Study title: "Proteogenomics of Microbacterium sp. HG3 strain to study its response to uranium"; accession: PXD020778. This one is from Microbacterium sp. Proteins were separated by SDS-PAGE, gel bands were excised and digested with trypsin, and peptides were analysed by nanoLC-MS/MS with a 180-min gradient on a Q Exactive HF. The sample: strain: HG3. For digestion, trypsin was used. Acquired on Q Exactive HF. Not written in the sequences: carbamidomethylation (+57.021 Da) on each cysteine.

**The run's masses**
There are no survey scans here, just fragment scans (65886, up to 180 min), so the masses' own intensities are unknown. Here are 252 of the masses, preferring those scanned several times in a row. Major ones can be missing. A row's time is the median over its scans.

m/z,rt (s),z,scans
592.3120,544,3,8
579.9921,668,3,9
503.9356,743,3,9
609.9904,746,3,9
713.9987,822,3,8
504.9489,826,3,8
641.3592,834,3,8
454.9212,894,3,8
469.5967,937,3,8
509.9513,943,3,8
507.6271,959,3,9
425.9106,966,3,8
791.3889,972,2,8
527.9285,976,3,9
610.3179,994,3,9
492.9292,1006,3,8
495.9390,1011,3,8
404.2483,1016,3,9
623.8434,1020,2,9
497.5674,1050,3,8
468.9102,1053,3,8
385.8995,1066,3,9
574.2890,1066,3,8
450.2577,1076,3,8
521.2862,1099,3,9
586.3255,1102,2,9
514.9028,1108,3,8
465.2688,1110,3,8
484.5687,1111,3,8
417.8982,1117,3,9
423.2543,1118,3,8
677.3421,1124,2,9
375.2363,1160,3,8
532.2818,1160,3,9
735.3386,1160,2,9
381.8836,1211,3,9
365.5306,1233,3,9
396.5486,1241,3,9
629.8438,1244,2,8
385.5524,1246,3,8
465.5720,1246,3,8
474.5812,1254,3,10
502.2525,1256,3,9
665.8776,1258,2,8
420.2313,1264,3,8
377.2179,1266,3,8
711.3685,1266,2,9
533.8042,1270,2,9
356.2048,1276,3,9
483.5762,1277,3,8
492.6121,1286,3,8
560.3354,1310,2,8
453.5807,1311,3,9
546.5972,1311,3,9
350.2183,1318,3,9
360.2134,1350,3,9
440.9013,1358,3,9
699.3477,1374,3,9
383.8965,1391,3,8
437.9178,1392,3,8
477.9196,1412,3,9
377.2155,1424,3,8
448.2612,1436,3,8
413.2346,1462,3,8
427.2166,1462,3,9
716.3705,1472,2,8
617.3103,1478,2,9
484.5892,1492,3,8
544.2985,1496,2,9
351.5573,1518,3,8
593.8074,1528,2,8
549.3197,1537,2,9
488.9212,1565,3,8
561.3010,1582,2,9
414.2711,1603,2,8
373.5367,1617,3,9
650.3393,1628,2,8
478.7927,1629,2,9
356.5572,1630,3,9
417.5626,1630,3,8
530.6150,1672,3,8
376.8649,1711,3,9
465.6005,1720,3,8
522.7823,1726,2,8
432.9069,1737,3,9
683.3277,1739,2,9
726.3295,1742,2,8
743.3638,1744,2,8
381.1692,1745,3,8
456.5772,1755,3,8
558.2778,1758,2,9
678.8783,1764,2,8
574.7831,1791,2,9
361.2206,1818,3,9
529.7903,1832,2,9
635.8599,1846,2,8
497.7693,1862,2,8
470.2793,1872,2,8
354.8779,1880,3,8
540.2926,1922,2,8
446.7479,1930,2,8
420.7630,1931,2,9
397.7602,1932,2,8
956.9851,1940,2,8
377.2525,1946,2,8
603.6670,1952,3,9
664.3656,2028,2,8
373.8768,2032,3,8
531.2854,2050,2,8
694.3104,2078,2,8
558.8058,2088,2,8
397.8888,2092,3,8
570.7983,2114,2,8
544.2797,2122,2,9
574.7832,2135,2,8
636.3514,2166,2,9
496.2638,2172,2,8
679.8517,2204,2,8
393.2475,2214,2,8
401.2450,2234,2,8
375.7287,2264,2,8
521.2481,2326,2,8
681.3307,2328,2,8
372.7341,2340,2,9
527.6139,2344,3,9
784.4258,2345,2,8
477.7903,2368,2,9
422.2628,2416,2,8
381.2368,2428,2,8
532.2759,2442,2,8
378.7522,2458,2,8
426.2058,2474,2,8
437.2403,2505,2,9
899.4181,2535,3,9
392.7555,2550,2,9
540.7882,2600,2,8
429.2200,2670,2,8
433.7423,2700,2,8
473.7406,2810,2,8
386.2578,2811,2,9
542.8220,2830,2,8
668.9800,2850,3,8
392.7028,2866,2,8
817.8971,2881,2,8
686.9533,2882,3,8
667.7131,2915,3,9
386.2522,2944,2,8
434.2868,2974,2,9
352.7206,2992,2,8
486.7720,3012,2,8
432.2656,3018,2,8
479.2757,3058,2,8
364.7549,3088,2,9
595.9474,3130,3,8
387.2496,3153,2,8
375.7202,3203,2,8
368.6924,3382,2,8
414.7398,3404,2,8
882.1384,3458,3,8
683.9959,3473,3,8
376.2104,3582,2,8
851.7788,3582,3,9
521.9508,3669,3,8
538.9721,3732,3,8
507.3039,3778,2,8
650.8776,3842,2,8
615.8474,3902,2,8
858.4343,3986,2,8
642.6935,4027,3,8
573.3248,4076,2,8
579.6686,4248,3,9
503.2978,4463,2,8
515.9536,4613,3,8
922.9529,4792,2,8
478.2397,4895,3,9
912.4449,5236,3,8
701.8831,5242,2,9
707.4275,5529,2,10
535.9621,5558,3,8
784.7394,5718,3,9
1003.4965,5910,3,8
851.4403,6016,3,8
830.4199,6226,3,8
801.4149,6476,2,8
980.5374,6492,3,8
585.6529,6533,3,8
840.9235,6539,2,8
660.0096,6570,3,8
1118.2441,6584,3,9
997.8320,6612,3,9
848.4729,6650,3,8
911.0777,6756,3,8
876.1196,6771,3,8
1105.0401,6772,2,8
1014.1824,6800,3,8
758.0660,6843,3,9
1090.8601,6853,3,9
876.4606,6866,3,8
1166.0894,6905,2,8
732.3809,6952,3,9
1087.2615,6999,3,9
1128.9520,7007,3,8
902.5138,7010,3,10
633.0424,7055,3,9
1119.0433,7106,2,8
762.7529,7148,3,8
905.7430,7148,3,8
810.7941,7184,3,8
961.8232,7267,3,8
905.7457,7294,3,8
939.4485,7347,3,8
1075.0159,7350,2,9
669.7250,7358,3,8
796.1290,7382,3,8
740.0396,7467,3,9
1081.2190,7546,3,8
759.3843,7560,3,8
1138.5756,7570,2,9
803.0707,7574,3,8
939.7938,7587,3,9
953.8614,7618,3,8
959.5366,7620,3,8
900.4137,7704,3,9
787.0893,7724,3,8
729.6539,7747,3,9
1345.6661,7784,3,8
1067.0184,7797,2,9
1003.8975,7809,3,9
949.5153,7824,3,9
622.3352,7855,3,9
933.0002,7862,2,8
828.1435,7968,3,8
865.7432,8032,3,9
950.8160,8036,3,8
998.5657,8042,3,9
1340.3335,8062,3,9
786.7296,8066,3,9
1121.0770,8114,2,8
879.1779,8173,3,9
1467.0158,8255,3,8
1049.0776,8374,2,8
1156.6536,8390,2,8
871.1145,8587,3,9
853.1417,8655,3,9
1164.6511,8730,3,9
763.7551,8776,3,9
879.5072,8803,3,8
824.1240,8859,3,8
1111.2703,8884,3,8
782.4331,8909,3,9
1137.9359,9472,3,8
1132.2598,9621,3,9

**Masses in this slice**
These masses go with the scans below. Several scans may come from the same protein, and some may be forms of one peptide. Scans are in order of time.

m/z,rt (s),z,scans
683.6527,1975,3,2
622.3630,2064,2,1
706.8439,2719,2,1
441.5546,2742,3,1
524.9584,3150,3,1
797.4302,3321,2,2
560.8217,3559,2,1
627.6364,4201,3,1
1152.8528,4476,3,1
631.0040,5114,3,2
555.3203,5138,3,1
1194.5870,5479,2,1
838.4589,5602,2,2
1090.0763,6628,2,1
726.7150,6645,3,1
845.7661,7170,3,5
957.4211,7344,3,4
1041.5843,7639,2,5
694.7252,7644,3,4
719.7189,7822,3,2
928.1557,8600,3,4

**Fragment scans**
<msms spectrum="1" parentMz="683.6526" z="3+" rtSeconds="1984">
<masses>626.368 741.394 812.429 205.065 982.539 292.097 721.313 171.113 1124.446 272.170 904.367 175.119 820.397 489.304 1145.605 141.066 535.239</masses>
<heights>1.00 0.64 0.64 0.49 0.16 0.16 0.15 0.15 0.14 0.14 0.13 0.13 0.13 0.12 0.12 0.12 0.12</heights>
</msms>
Explained peaks:
| m/z | ion |
|---|---|
| 175.119 | y1+ +R |
| 272.170 | y2+ +P |
| 626.368 | y6+ |
| 741.394 | y7+ +D |
| 812.429 | y8+ +A |
| 982.539 | y10+ +GL |
| 1145.605 | y11+ +Y |
| 904.367 | b8+ |
| 1124.446 | b10+ +YG |
| 171.113 | GL internal |
First choice: HGEHQDAEYGLADGPLSPR
Reliability: 90%
Alternative assignments: none close

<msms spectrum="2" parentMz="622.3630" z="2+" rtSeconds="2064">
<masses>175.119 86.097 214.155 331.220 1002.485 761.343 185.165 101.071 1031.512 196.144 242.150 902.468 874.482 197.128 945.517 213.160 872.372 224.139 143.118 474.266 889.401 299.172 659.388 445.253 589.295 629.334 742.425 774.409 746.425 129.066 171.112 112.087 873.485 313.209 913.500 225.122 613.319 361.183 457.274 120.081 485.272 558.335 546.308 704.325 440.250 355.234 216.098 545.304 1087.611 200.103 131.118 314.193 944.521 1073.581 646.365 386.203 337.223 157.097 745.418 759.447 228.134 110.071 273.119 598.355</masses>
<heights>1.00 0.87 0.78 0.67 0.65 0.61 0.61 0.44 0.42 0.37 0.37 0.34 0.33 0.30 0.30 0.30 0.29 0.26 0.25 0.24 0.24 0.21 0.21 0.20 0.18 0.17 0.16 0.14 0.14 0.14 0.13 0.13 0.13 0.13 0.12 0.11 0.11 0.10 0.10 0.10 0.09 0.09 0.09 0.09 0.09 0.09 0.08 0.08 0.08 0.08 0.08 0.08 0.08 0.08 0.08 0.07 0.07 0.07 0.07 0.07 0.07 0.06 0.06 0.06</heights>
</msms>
Explained peaks:
| m/z | ion |
|---|---|
| 175.119 | y1+ +R |
| 331.220 | y2+ +R |
| 646.365 | y5+ +SID |
| 759.447 | y6+ +L |
| 157.097 | b2+ +VG |
| 485.272 | b5+ +TNL |
| 598.355 | b6+ +L |
| 913.500 | b9+ +SID |
| 313.209 | y2-H2O+ |
| 314.193 | y2-NH3+ |
| 629.334 | y5-NH3+ |
| 742.425 | y6-NH3+ |
| 457.274 | a5+ |
| 273.119 | GTN internal |
| 386.203 | GTNL internal |
| 86.097 | Imm-L/I |
| 112.087 | Imm-R-NH3 |
First choice: VGTNLLSIDRR
Reliability: 90%
Alternative assignments: none close
Protein: Methionine aminopeptidase (map_2, A0A4Y4B6L1, Microbacterium maritypicum)
Further peaks fit a co-eluting peptide: QILQGDDIADR, charge 2, m/z 622.32; its peaks: b2+ 242.150, b3+ 355.234, y3+ 361.183, y4+ 474.266, y5+ 589.295, y6+ 704.325, y7+ 761.343, y8+ 889.401, y9+ 1002.485

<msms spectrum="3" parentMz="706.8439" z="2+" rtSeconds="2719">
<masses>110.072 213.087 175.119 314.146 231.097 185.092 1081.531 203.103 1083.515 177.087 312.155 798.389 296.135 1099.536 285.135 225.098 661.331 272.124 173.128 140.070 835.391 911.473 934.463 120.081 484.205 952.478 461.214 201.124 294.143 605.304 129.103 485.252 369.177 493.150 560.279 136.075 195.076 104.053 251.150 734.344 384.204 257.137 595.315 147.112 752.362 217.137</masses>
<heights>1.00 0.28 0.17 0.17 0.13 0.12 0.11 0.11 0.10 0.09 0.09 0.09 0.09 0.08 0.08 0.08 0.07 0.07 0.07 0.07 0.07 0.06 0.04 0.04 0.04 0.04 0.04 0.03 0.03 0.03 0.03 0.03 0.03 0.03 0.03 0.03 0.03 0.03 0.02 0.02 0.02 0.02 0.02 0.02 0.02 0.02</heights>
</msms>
Explained peaks:
| m/z | ion |
|---|---|
| 177.087 | y2+ +SA |
| 314.146 | y3+ +H |
| 461.214 | y4+ +F |
| 560.279 | y5+ +V |
| 661.331 | y6+ +T |
| 798.389 | y7+ +H |
| 911.473 | y8+ +L |
| 1083.515 | y10+ +GD |
| 231.097 | b2+ +ET |
| 752.362 | b7+ |
| 952.478 | b9+ +TV |
| 1099.536 | b10+ +F |
| 296.135 | y3-H2O+ |
| 213.087 | b2-H2O+ |
| 312.155 | b3-H2O+ |
| 369.177 | b4-H2O+ |
| 484.205 | b5-H2O+ |
| 734.344 | b7-H2O+ |
| 835.391 | b8-H2O+ |
| 934.463 | b9-H2O+ |
| 1081.531 | b10-H2O+ |
| 203.103 | a2+ |
| 173.128 | TV-CO internal |
| 201.124 | TV internal |
| 225.098 | HS internal |
| 251.150 | LH internal |
| 257.137 | FH-CO internal |
| 272.124 | VGD internal |
| 285.135 | FH internal |
| 384.204 | VFH internal |
| 485.252 | HTVF internal |
| 110.072 | Imm-H |
| 120.081 | Imm-F |
First choice: ETVGDLHTVFHSA
Reliability: 99%
Alternative assignments: none close

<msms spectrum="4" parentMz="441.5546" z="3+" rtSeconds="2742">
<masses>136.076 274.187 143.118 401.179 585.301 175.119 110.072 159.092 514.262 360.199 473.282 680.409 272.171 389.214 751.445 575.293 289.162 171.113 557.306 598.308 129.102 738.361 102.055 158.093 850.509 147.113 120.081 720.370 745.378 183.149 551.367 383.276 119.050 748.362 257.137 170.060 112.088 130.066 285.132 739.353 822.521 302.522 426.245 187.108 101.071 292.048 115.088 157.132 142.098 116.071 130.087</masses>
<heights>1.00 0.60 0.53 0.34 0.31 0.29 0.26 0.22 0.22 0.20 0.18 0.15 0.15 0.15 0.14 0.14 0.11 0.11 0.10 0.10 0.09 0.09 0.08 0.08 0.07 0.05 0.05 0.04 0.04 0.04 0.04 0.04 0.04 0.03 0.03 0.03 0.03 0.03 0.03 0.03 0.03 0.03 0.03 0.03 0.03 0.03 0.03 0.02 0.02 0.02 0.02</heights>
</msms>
Explained peaks:
| m/z | ion |
|---|---|
| 175.119 | y1+ +R |
| 274.187 | y2+ +V |
| 389.214 | y3+ +D |
| 575.293 | y4+ +W |
| 738.361 | y5+ +Y |
| 401.179 | b3+ +RED |
| 514.262 | b4+ +L |
| 585.301 | b5+ +A |
| 748.362 | b6+ +Y |
| 158.093 | y1-NH3+ |
| 557.306 | a5+ |
| 720.370 | a6+ |
| 102.055 | Imm-E |
| 112.088 | Imm-R-NH3 |
| 136.076 | Imm-Y |
| 159.092 | Imm-W |
First choice: REDLAYWDVR
Reliability: 99%
Alternative assignments: none close

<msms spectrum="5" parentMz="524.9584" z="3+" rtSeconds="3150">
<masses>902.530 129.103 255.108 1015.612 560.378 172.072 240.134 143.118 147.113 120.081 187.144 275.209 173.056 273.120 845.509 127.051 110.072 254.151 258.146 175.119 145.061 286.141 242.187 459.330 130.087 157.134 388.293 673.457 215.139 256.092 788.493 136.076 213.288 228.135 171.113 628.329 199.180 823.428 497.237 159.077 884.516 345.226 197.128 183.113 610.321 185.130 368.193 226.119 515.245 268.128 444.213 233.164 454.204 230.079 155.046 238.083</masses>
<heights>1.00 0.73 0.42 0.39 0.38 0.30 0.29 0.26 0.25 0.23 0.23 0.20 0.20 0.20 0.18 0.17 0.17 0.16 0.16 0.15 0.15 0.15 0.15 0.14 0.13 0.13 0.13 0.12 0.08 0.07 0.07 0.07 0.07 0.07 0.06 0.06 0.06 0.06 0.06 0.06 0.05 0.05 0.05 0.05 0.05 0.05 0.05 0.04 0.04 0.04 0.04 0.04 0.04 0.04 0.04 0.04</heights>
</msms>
Explained peaks:
| m/z | ion |
|---|---|
| 147.113 | y1+ +K |
| 275.209 | y2+ +K |
| 388.293 | y3+ +L |
| 459.330 | y4+ +A |
| 560.378 | y5+ +T |
| 673.457 | y6+ +I |
| 788.493 | y7+ +D |
| 845.509 | y8+ +G |
| 902.530 | y9+ +G |
| 1015.612 | y10+ +L |
| 173.056 | b2+ +DG |
| 286.141 | b3+ +I |
| 129.103 | y1-H2O+ |
| 130.087 | y1-NH3+ |
| 884.516 | y9-H2O+ |
| 155.046 | b2-H2O+ |
| 268.128 | b3-H2O+ |
| 145.061 | a2+ |
| 258.146 | a3+ |
| 143.118 | GI-CO internal |
| 157.134 | AL-CO internal |
| 159.077 | GT internal |
| 171.113 | GI internal |
| 172.072 | NG internal |
| 185.130 | AL internal |
| 187.144 | TL-CO internal |
| 197.128 | TL-H2O internal |
| 215.139 | TL internal |
| 228.135 | IN internal |
| 230.079 | GGD internal |
| 242.187 | LK internal |
| 255.108 | NGT-H2O internal |
| 273.120 | NGT internal |
First choice: DGINGTLGGDITALKK
Reliability: 99%
Alternative assignments: none close

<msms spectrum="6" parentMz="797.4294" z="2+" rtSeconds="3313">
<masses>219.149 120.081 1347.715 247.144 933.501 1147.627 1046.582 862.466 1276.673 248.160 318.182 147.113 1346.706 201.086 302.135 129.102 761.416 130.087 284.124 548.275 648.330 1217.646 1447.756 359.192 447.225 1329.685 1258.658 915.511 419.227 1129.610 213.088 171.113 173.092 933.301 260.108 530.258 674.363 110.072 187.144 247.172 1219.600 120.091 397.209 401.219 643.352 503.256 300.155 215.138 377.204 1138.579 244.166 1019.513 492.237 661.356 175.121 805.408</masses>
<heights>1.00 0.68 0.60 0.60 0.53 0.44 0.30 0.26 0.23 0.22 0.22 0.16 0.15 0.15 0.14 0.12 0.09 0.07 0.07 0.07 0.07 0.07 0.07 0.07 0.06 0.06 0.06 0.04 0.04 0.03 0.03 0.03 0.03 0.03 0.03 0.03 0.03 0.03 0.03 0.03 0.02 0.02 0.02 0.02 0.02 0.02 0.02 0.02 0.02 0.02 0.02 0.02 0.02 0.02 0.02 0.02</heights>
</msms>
Explained peaks:
| m/z | ion |
|---|---|
| 147.113 | y1+ +K |
| 248.160 | y2+ +T |
| 377.204 | y3+ +E |
| 492.237 | y4+ +D |
| 648.330 | y5+ +R |
| 761.416 | y6+ +L |
| 862.466 | y7+ +T |
| 933.501 | y8+ +A |
| 1046.582 | y9+ +L |
| 1147.627 | y10+ +T |
| 1276.673 | y11+ +E |
| 1347.715 | y12+ +A |
| 674.363 | y12++ |
| 247.144 | b2+ +FV |
| 318.182 | b3+ +A |
| 447.225 | b4+ +E |
| 548.275 | b5+ +T |
| 661.356 | b6+ +L |
| 1217.646 | b11+ |
| 1346.706 | b12+ +E |
| 1447.756 | b13+ +T |
| 129.102 | y1-H2O+ |
| 130.087 | y1-NH3+ |
| 359.192 | y3-H2O+ |
| 1129.610 | y10-H2O+ |
| 1258.658 | y11-H2O+ |
| 530.258 | b5-H2O+ |
| 643.352 | b6-H2O+ |
| 1329.685 | b12-NH3+ |
| 219.149 | a2+ |
| 419.227 | a4+ |
| 171.113 | VA internal |
| 173.092 | AT internal |
| 187.144 | TL-CO internal |
| 201.086 | AE internal |
| 215.138 | TL internal |
| 284.124 | AET-H2O internal |
| 300.155 | VAE internal |
| 302.135 | AET internal |
| 120.081 | Imm-F |
First choice: FVAETLATLRDETK
Reliability: 99%
Alternative assignments: none close
Protein: Methionine aminopeptidase (map_2, A0A4Y4B6L1, Microbacterium maritypicum)

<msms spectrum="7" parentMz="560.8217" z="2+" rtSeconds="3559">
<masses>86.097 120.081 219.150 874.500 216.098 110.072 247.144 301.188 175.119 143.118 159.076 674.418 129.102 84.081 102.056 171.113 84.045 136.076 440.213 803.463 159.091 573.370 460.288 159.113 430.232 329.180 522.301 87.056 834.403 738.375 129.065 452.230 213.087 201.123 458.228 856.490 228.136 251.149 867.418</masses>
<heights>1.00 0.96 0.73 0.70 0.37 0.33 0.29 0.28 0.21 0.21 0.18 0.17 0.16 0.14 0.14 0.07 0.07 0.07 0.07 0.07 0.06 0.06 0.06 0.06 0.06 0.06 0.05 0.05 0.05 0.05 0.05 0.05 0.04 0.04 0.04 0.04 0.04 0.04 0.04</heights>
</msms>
Compared with scan 6, the neutral mass is about 473.22 Da lighter. Shared peaks include that scan's b2+. Moved by the same mass: scan 6's y5+ to 175.119 (y1+ here), y8+ to 460.288 (y4+ here), y9+ to 573.370 (y5+ here), y10+ to 674.418 (y6+ here), y11+ to 803.463 (y7+ here).
Explained peaks:
| m/z | ion |
|---|---|
| 175.119 | y1+ +R |
| 460.288 | y4+ +ATL |
| 573.370 | y5+ +L |
| 674.418 | y6+ +T |
| 803.463 | y7+ +E |
| 874.500 | y8+ +A |
| 247.144 | b2+ +FV |
| 856.490 | y8-H2O+ |
| 219.150 | a2+ |
| 143.118 | VA-CO internal |
| 171.113 | VA internal |
| 84.045 | Imm-E-H2O |
| 86.097 | Imm-L/I |
| 102.056 | Imm-E |
| 120.081 | Imm-F |
First choice: FVAETLATLR
Reliability: 99%
Alternative assignments: none close
Protein: Methionine aminopeptidase (map_2, A0A4Y4B6L1, Microbacterium maritypicum)

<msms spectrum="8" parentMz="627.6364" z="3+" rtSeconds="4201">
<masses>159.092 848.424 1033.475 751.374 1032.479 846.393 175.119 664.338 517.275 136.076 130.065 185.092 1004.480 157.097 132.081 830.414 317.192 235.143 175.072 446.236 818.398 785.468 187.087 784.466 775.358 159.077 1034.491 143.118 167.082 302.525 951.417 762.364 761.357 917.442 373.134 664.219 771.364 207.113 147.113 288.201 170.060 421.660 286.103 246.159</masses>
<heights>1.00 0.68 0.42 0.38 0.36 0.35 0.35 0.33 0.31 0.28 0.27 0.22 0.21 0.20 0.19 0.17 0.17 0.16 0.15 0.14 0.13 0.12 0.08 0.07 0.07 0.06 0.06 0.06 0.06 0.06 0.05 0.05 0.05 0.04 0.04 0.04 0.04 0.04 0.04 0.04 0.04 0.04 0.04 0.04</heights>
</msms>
Explained peaks:
| m/z | ion |
|---|---|
| 175.119 | y1+ +R |
| 246.159 | y2+ +A |
| 317.192 | y3+ +A |
| 446.236 | y4+ +E |
| 517.275 | y5+ +A |
| 664.338 | y6+ +F |
| 751.374 | y7+ +S |
| 848.424 | y8+ +P |
| 1034.491 | y9+ +W |
| 775.358 | b7+ |
| 846.393 | b8+ +A |
| 1032.479 | b9+ +W |
| 830.414 | y8-H2O+ |
| 286.103 | b3-H2O+ |
| 373.134 | b4-H2O+ |
| 175.072 | a2+ |
| 818.398 | a8+ |
| 1004.480 | a9+ |
| 157.097 | PS-CO internal |
| 167.082 | PS-H2O internal |
| 185.092 | PS internal |
| 159.092 | Imm-W |
| 1033.475 | b9+ isotope |
First choice: DSTSLRDAWPSFAEAAR picked at isotope +1
Reliability: 99%
Alternative assignments: none close
Protein: Glutamyl-tRNA(Gln) amidotransferase subunit A (gatA, A0AAJ5VE89, Microbacterium maritypicum)

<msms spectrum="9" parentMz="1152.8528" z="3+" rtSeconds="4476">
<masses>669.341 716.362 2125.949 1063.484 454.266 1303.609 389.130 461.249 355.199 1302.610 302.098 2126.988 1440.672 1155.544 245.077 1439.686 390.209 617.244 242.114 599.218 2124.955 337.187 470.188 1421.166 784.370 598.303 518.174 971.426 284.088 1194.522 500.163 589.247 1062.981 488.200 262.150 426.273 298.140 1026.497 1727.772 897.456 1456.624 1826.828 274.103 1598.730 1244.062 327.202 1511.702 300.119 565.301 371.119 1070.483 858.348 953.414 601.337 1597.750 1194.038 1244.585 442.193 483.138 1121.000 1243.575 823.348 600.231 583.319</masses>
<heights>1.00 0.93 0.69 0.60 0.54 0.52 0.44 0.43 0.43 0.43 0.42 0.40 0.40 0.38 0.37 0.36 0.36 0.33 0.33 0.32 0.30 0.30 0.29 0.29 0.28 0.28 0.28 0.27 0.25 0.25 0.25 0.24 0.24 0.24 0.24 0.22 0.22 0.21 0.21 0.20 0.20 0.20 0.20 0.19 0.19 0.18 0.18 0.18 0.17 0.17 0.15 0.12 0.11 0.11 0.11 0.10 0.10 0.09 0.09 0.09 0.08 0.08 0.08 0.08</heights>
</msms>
Explained peaks:
| m/z | ion |
|---|---|
| 262.150 | y2+ +SR |
| 390.209 | y4+ +GA |
| 461.249 | y5+ +A |
| 598.303 | y6+ +H |
| 669.341 | y7+ +A |
| 784.370 | y8+ +D |
| 897.456 | y9+ +I |
| 1026.497 | y10+ +E |
| 1155.544 | y11+ +E |
| 1302.610 | y12+ +F |
| 1439.686 | y13+ +H |
| 1597.750 | y15+ +SA |
| 2124.955 | y20+ |
| 1062.981 | y20++ |
| 1194.038 | y22++ +FD |
| 1243.575 | y23++ +V |
| 488.200 | b5+ |
| 617.244 | b6+ +E |
| 858.348 | b9+ +PGS |
| 971.426 | b10+ +L |
| 1070.483 | b11+ +V |
| 298.140 | b3-H2O+ |
| 470.188 | b5-H2O+ |
| 953.414 | b10-H2O+ |
| 589.247 | a6+ |
| 242.114 | PGS internal |
| 274.103 | SEG internal |
| 284.088 | EGD-H2O internal |
| 300.119 | DPS internal |
| 302.098 | EGD internal |
| 355.199 | PGSL internal |
| 389.130 | SEGD internal |
| 454.266 | PGSLV internal |
| 601.337 | PGSLVF internal |
| 1303.609 | y12+ isotope |
| 2125.949 | y20+ isotope |
First choice: VSEGDEPGSLVFDPSDVESAHFEEIDAHAGASR
Reliability: 99%
Alternative assignments: none close

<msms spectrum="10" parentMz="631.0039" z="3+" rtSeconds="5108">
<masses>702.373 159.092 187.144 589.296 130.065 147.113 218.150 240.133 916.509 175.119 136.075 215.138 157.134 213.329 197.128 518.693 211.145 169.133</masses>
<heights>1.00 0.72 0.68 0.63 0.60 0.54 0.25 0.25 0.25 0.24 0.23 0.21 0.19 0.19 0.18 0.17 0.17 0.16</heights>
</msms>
Explained peaks:
| m/z | ion |
|---|---|
| 147.113 | y1+ +K |
| 218.150 | y2+ +A |
| 589.296 | y5+ +NQE |
| 702.373 | y6+ +L |
| 916.509 | y8+ +TI |
| 240.133 | b2-H2O+ |
| 187.144 | TI-CO internal |
| 197.128 | TI-H2O internal |
| 215.138 | TI internal |
| 159.092 | Imm-W |
First choice: EKLAWEFATILNQEAK
Reliability: 90%
Alternative assignments: none close
Protein: Methionine synthase (F6W70_02105, A0AAD3X2W4, Microbacterium maritypicum)

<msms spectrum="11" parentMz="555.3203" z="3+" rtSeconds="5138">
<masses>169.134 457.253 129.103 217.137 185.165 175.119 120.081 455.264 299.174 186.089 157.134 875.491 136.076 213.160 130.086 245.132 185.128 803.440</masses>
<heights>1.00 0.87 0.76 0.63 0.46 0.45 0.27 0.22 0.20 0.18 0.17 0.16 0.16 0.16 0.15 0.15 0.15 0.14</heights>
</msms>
Explained peaks: no assignments
First choice: unidentified

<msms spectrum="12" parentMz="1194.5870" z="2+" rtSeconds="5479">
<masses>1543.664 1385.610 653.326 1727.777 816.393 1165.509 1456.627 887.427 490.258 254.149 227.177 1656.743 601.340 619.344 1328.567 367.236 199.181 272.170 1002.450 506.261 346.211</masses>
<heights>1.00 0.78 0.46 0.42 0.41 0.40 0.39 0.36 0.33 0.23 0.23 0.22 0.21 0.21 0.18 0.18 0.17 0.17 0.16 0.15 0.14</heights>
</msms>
Explained peaks:
| m/z | ion |
|---|---|
| 346.211 | y3+ +AQK |
| 490.258 | y5+ +GS |
| 653.326 | y6+ +Y |
| 816.393 | y7+ +Y |
| 887.427 | y8+ +A |
| 1002.450 | y9+ +D |
| 1165.509 | y10+ +Y |
| 1328.567 | y11+ +Y |
| 1385.610 | y12+ +G |
| 1456.627 | y13+ +A |
| 1543.664 | y14+ +S |
| 1656.743 | y15+ +L |
| 1727.777 | y16+ +A |
| 227.177 | b2+ +II |
| 199.181 | a2+ |
First choice: IILGTYALSAGYYDAYYGSAQK
Reliability: 99%
Alternative assignments: none close
Protein: Glutamyl-tRNA(Gln) amidotransferase subunit A (gatA, A0AAJ5VE89, Microbacterium maritypicum)

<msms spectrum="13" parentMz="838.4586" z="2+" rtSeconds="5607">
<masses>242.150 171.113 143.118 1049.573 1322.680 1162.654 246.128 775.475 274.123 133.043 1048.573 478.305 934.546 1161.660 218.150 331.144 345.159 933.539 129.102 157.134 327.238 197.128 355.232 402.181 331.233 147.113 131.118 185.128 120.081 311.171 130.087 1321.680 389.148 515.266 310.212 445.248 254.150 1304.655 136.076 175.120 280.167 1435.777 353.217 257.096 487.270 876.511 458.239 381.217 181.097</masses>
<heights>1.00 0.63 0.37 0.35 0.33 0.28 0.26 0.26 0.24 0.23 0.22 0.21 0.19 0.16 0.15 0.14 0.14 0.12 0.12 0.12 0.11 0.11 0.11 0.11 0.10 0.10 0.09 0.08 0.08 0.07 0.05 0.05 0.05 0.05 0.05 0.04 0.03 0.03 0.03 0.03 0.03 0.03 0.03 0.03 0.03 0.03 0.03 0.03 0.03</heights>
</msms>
Explained peaks:
| m/z | ion |
|---|---|
| 147.113 | y1+ +K |
| 218.150 | y2+ +A |
| 331.233 | y3+ +L |
| 478.305 | y4+ +F |
| 775.475 | y7+ +PTV |
| 876.511 | y8+ +T |
| 933.539 | y9+ +G |
| 1048.573 | y10+ +D |
| 1161.660 | y11+ +L |
| 1321.680 | y12+ +C |
| 171.113 | b2+ +GI |
| 242.150 | b3+ +A |
| 355.232 | b4+ +L |
| 515.266 | b5+ +C |
| 129.102 | y1-H2O+ |
| 130.087 | y1-NH3+ |
| 1304.655 | y12-NH3+ |
| 143.118 | a2+ |
| 327.238 | a4+ |
| 487.270 | a5+ |
| 157.134 | IA-CO internal |
| 185.128 | IA internal |
| 246.128 | LC-CO internal |
| 274.123 | LC internal |
| 345.159 | ALC internal |
| 389.148 | CLD internal |
| 445.248 | PTVF internal |
| 120.081 | Imm-F |
| 133.043 | Imm-C(cam) |
First choice: GIALCLDGTPTVFLAK
Reliability: 99%
Alternative assignments: none close

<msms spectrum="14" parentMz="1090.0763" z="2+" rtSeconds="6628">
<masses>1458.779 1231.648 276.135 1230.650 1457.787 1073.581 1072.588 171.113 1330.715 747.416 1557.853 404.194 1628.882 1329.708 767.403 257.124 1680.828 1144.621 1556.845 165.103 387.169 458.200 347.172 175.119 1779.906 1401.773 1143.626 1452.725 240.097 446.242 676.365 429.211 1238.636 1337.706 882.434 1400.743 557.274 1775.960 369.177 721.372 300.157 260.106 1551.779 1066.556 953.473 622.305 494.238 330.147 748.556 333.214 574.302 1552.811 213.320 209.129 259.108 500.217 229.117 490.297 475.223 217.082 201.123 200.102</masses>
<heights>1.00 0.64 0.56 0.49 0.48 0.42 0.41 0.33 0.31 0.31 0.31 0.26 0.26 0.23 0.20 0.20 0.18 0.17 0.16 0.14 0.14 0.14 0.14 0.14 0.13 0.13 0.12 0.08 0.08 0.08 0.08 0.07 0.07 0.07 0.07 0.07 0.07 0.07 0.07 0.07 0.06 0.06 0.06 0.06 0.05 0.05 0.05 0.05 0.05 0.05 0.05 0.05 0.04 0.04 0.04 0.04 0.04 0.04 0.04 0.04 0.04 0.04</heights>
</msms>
Explained peaks:
| m/z | ion |
|---|---|
| 175.119 | y1+ +R |
| 490.297 | y4+ +LTT |
| 676.365 | y5+ +W |
| 747.416 | y6+ +A |
| 1072.588 | y9+ +PLD |
| 1143.626 | y10+ +A |
| 1230.650 | y11+ +S |
| 1329.708 | y12+ +V |
| 1400.743 | y13+ +A |
| 1457.787 | y14+ +G |
| 1556.845 | y15+ +V |
| 276.135 | b2+ +FQ |
| 404.194 | b3+ +Q |
| 622.305 | b5+ +FA |
| 721.372 | b6+ +V |
| 259.108 | b2-NH3+ |
| 387.169 | b3-NH3+ |
| 300.157 | LDA internal |
| 347.172 | QFA internal |
| 446.242 | QFAV internal |
| 1144.621 | y10+ isotope |
| 1231.648 | y11+ isotope |
| 1330.715 | y12+ isotope |
| 1458.779 | y14+ isotope |
| 1557.853 | y15+ isotope |
First choice: FQQFAVGAVSAPLDAWLTTR picked at isotope +1
Reliability: 98%
Alternative assignments: none close
Protein: Cystathionine gamma-synthase (F6W70_03380, A0AAD3X3A2, Microbacterium maritypicum)

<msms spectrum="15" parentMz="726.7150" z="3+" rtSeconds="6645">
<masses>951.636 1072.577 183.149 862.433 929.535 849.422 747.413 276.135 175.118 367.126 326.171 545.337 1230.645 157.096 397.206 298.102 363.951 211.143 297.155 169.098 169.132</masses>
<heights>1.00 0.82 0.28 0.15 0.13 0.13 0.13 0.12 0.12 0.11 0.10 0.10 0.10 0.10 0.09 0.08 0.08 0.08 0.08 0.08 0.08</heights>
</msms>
Explained peaks:
| m/z | ion |
|---|---|
| 175.118 | y1+ +R |
| 747.413 | y6+ |
| 862.433 | y7+ +D |
| 1072.577 | y9+ +PL |
| 1230.645 | y11+ +SA |
| 276.135 | b2+ +FQ |
| 849.422 | b8+ |
| 326.171 | PLD internal |
| 397.206 | APLD internal |
First choice: FQQFAVGAVSAPLDAWLTTR
Reliability: 90%
Alternative assignments: none close
Protein: Cystathionine gamma-synthase (F6W70_03380, A0AAD3X3A2, Microbacterium maritypicum)

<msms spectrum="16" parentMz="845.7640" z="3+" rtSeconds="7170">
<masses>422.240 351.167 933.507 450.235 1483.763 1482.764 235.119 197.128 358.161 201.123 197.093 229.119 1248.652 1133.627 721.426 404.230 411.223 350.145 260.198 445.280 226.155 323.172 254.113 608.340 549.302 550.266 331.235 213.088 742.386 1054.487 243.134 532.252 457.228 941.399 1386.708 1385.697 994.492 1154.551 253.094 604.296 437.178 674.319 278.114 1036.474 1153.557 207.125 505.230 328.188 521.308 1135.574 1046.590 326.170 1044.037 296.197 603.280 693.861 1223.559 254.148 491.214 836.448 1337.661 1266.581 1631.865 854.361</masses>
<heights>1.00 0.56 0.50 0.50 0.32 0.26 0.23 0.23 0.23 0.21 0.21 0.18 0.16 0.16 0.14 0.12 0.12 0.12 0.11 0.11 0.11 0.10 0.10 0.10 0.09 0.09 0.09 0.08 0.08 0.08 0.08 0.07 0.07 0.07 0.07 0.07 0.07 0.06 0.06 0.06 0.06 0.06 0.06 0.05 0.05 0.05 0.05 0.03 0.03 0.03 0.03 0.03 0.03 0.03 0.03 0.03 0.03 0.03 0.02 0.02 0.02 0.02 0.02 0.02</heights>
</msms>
Explained peaks: no assignments
First choice: none found

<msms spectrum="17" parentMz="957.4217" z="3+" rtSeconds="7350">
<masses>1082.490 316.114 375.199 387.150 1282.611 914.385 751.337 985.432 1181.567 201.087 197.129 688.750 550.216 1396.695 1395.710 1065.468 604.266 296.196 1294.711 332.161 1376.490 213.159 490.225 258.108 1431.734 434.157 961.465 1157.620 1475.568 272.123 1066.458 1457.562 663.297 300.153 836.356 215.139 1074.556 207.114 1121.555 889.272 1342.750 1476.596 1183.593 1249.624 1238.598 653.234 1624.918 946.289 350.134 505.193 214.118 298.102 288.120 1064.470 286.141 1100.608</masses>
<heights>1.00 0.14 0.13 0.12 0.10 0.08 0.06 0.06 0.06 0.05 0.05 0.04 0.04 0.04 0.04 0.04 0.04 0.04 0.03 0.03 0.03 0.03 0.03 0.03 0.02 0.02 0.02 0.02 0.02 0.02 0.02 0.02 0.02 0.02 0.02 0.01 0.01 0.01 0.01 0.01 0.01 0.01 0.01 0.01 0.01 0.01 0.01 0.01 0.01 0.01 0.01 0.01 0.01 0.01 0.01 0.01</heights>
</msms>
Explained peaks: no assignments
First choice: unknown

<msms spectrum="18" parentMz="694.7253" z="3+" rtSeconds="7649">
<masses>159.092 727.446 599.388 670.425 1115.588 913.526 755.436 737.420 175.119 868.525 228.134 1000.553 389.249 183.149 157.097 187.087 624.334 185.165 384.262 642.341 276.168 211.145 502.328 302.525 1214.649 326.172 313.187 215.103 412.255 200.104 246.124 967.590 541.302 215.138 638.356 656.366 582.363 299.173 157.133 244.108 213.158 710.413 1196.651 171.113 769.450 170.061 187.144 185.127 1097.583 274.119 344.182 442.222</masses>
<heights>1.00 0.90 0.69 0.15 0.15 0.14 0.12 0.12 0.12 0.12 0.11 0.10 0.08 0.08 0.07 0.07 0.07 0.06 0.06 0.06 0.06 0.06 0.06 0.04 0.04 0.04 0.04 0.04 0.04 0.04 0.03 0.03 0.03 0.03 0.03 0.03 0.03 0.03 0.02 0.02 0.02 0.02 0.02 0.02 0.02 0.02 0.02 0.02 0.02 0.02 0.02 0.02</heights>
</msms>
Explained peaks:
| m/z | ion |
|---|---|
| 175.119 | y1+ +R |
| 276.168 | y2+ +T |
| 389.249 | y3+ +L |
| 502.328 | y4+ +L |
| 599.388 | y5+ +P |
| 670.425 | y6+ +A |
| 727.446 | y7+ +G |
| 913.526 | y8+ +W |
| 1000.553 | y9+ +S |
| 1115.588 | y10+ +D |
| 1214.649 | y11+ +V |
| 157.097 | b2+ +VG |
| 228.134 | b3+ +A |
| 299.173 | b4+ +A |
| 412.255 | b5+ +L |
| 541.302 | b6+ +E |
| 642.341 | b7+ +T |
| 755.436 | b8+ +L |
| 868.525 | b9+ +L |
| 967.590 | b10+ +V |
| 582.363 | y5-NH3+ |
| 710.413 | y7-NH3+ |
| 1097.583 | y10-H2O+ |
| 1196.651 | y11-H2O+ |
| 624.334 | b7-H2O+ |
| 737.420 | b8-H2O+ |
| 384.262 | a5+ |
| 157.133 | AL-CO internal |
| 183.149 | PL-CO internal |
| 185.127 | AL internal |
| 185.165 | LV-CO internal |
| 187.144 | TL-CO internal |
| 200.104 | GAA internal |
| 211.145 | PL internal |
| 213.158 | LV internal |
| 215.103 | VD internal |
| 215.138 | TL internal |
| 244.108 | WG internal |
| 246.124 | SW-CO internal |
| 274.119 | SW internal |
| 313.187 | GAAL internal |
| 326.172 | LET-H2O internal |
| 344.182 | LET internal |
| 159.092 | Imm-W |
First choice: VGAALETLLVDSWGAPLLTR
Reliability: 99%
Alternative assignments: none close
Protein: Glutamyl-tRNA(Gln) amidotransferase subunit A (gatA, A0AAJ5VE89, Microbacterium maritypicum)

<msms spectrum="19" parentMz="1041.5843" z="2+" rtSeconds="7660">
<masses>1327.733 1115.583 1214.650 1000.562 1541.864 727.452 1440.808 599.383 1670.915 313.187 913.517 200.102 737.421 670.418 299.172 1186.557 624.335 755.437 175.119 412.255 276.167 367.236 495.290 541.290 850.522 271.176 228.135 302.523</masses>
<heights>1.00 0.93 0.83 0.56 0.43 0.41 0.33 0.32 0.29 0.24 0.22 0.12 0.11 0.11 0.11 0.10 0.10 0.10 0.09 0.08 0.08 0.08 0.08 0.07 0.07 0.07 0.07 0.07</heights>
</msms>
The same neutral mass as scan 18, at another charge and at about the same time. The peaks in common include that scan's y2+, y5+, y6+, y7+, y8+, y9+, y10+ and y11+.
Explained peaks:
| m/z | ion |
|---|---|
| 175.119 | y1+ +R |
| 276.167 | y2+ +T |
| 599.383 | y5+ +PLL |
| 670.418 | y6+ +A |
| 727.452 | y7+ +G |
| 913.517 | y8+ +W |
| 1000.562 | y9+ +S |
| 1115.583 | y10+ +D |
| 1214.650 | y11+ +V |
| 1327.733 | y12+ +L |
| 1440.808 | y13+ +L |
| 1541.864 | y14+ +T |
| 1670.915 | y15+ +E |
| 228.135 | b3+ +VGA |
| 299.172 | b4+ +A |
| 412.255 | b5+ +L |
| 541.290 | b6+ +E |
| 755.437 | b8+ +TL |
| 624.335 | b7-H2O+ |
| 737.421 | b8-H2O+ |
| 271.176 | a4+ |
| 200.102 | GAA internal |
| 313.187 | GAAL internal |
First choice: VGAALETLLVDSWGAPLLTR
Reliability: 99%
Alternative assignments: none close
Protein: Glutamyl-tRNA(Gln) amidotransferase subunit A (gatA, A0AAJ5VE89, Microbacterium maritypicum)

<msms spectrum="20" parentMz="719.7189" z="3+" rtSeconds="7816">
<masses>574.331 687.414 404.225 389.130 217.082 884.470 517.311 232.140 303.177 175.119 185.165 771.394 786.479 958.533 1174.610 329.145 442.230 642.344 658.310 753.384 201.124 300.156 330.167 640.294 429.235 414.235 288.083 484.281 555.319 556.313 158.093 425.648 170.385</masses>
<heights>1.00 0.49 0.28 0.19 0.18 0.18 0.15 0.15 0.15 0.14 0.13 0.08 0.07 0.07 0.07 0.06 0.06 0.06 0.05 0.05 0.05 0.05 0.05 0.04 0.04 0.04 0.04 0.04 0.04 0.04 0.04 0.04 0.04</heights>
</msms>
Explained peaks:
| m/z | ion |
|---|---|
| 175.119 | y1+ +R |
| 232.140 | y2+ +G |
| 303.177 | y3+ +A |
| 404.225 | y4+ +T |
| 517.311 | y5+ +L |
| 574.331 | y6+ +G |
| 687.414 | y7+ +L |
| 786.479 | y8+ +V |
| 958.533 | y10+ +GD |
| 1174.610 | y12+ +TD |
| 329.145 | b4+ |
| 442.230 | b5+ +L |
| 555.319 | b6+ +L |
| 642.344 | b7+ +S |
| 771.394 | b8+ +E |
| 884.470 | b9+ +I |
| 158.093 | y1-NH3+ |
| 556.313 | y6-H2O+ |
| 753.384 | b8-H2O+ |
| 414.235 | a5+ |
| 201.124 | LS internal |
| 217.082 | SE internal |
| 288.083 | DGD internal |
| 300.156 | ADL internal |
| 330.167 | LSE internal |
| 389.130 | TDGD internal |
| 429.235 | DLLS internal |
First choice: AAADLLSEIVTDGDVLGLTAGR
Reliability: 99%
Alternative assignments: none close

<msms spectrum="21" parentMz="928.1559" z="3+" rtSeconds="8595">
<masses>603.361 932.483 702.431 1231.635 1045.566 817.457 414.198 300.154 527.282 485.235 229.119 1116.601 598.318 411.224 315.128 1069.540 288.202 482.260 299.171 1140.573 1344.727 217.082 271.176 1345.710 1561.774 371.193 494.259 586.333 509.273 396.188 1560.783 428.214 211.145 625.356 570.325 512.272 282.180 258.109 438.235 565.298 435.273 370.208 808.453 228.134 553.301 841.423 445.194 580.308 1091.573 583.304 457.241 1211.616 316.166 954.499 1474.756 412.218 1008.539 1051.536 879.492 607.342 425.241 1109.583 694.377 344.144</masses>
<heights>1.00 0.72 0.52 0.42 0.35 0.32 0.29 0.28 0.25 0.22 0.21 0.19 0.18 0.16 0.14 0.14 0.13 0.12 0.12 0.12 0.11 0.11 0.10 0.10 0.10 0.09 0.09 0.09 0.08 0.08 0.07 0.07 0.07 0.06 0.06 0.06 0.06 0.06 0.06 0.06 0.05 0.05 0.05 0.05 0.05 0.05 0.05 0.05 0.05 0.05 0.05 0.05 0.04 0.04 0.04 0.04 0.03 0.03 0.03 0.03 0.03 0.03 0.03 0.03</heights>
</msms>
Explained peaks:
| m/z | ion |
|---|---|
| 288.202 | y2+ +LR |
| 435.273 | y3+ +F |
| 603.361 | y5+ +PA |
| 702.431 | y6+ +V |
| 817.457 | y7+ +D |
| 932.483 | y8+ +D |
| 1045.566 | y9+ +I |
| 1116.601 | y10+ +A |
| 1231.635 | y11+ +D |
| 1344.727 | y12+ +I |
| 1560.783 | y14+ +SE |
| 229.119 | b2+ +ID |
| 300.154 | b3+ +A |
| 371.193 | b4+ +A |
| 428.214 | b5+ +G |
| 527.282 | b6+ +V |
| 598.318 | b7+ +A |
| 808.453 | b9+ +PL |
| 879.492 | b10+ +A |
| 1008.539 | b11+ +E |
| 1109.583 | b12+ +T |
| 271.176 | y2-NH3+ |
| 586.333 | y5-NH3+ |
| 509.273 | b6-H2O+ |
| 580.308 | b7-H2O+ |
| 1091.573 | b12-H2O+ |
| 570.325 | a7+ |
| 211.145 | PL internal |
| 217.082 | SE internal |
| 228.134 | AGV internal |
| 258.109 | DAA internal |
| 282.180 | APL internal |
| 299.171 | AAGV internal |
| 315.128 | DAAG internal |
| 316.166 | PAF internal |
| 344.144 | IDD internal |
| 411.224 | PLAE internal |
| 445.194 | SEID internal |
| 512.272 | PLAET internal |
| 625.356 | PLAETL internal |
| 1561.774 | y14+ isotope |
First choice: IDAAGVAPLAETLSEIDAIDDVPAFLR
Reliability: 99%
Alternative assignments: none close

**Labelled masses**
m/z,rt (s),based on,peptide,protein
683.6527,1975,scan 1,HGEHQDAEYGLADGPLSPR,-
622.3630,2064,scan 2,VGTNLLSIDRR,Methionine aminopeptidase (A0A4Y4B6L1)
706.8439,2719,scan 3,ETVGDLHTVFHSA,-
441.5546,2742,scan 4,REDLAYWDVR,-
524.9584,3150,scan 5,DGINGTLGGDITALKK,-
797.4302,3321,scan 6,FVAETLATLRDETK,Methionine aminopeptidase (A0A4Y4B6L1)
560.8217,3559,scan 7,FVAETLATLR,Methionine aminopeptidase (A0A4Y4B6L1)
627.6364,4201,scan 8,DSTSLRDAWPSFAEAAR picked at isotope +1,gatA
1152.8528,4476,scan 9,VSEGDEPGSLVFDPSDVESAHFEEIDAHAGASR,-
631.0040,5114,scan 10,EKLAWEFATILNQEAK,Methionine synthase (A0AAD3X2W4)
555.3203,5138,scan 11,unknown,-
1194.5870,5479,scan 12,IILGTYALSAGYYDAYYGSAQK,gatA
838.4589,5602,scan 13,GIALCLDGTPTVFLAK,-
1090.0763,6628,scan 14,FQQFAVGAVSAPLDAWLTTR picked at isotope +1,Cystathionine gamma-synthase (A0AAD3X3A2)
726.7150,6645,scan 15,FQQFAVGAVSAPLDAWLTTR,Cystathionine gamma-synthase (A0AAD3X3A2)
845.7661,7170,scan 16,unknown,-
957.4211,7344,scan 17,unknown,-
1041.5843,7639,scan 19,VGAALETLLVDSWGAPLLTR,gatA
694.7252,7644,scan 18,VGAALETLLVDSWGAPLLTR,gatA
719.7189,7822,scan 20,AAADLLSEIVTDGDVLGLTAGR,-
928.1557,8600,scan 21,IDAAGVAPLAETLSEIDAIDDVPAFLR,-

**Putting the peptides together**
- Scans 2, 6 and 7: 3 peptides of Methionine aminopeptidase (map_2, A0A4Y4B6L1, Microbacterium maritypicum). These scans cover residues 19-43 of its 260 residues.
- Scans 8, 12, 18 and 19: 3 peptides of Glutamyl-tRNA(Gln) amidotransferase subunit A (gatA, A0AAJ5VE89, Microbacterium maritypicum). These scans cover residues 237-253, 366-387 and 477-496 of its 505 residues.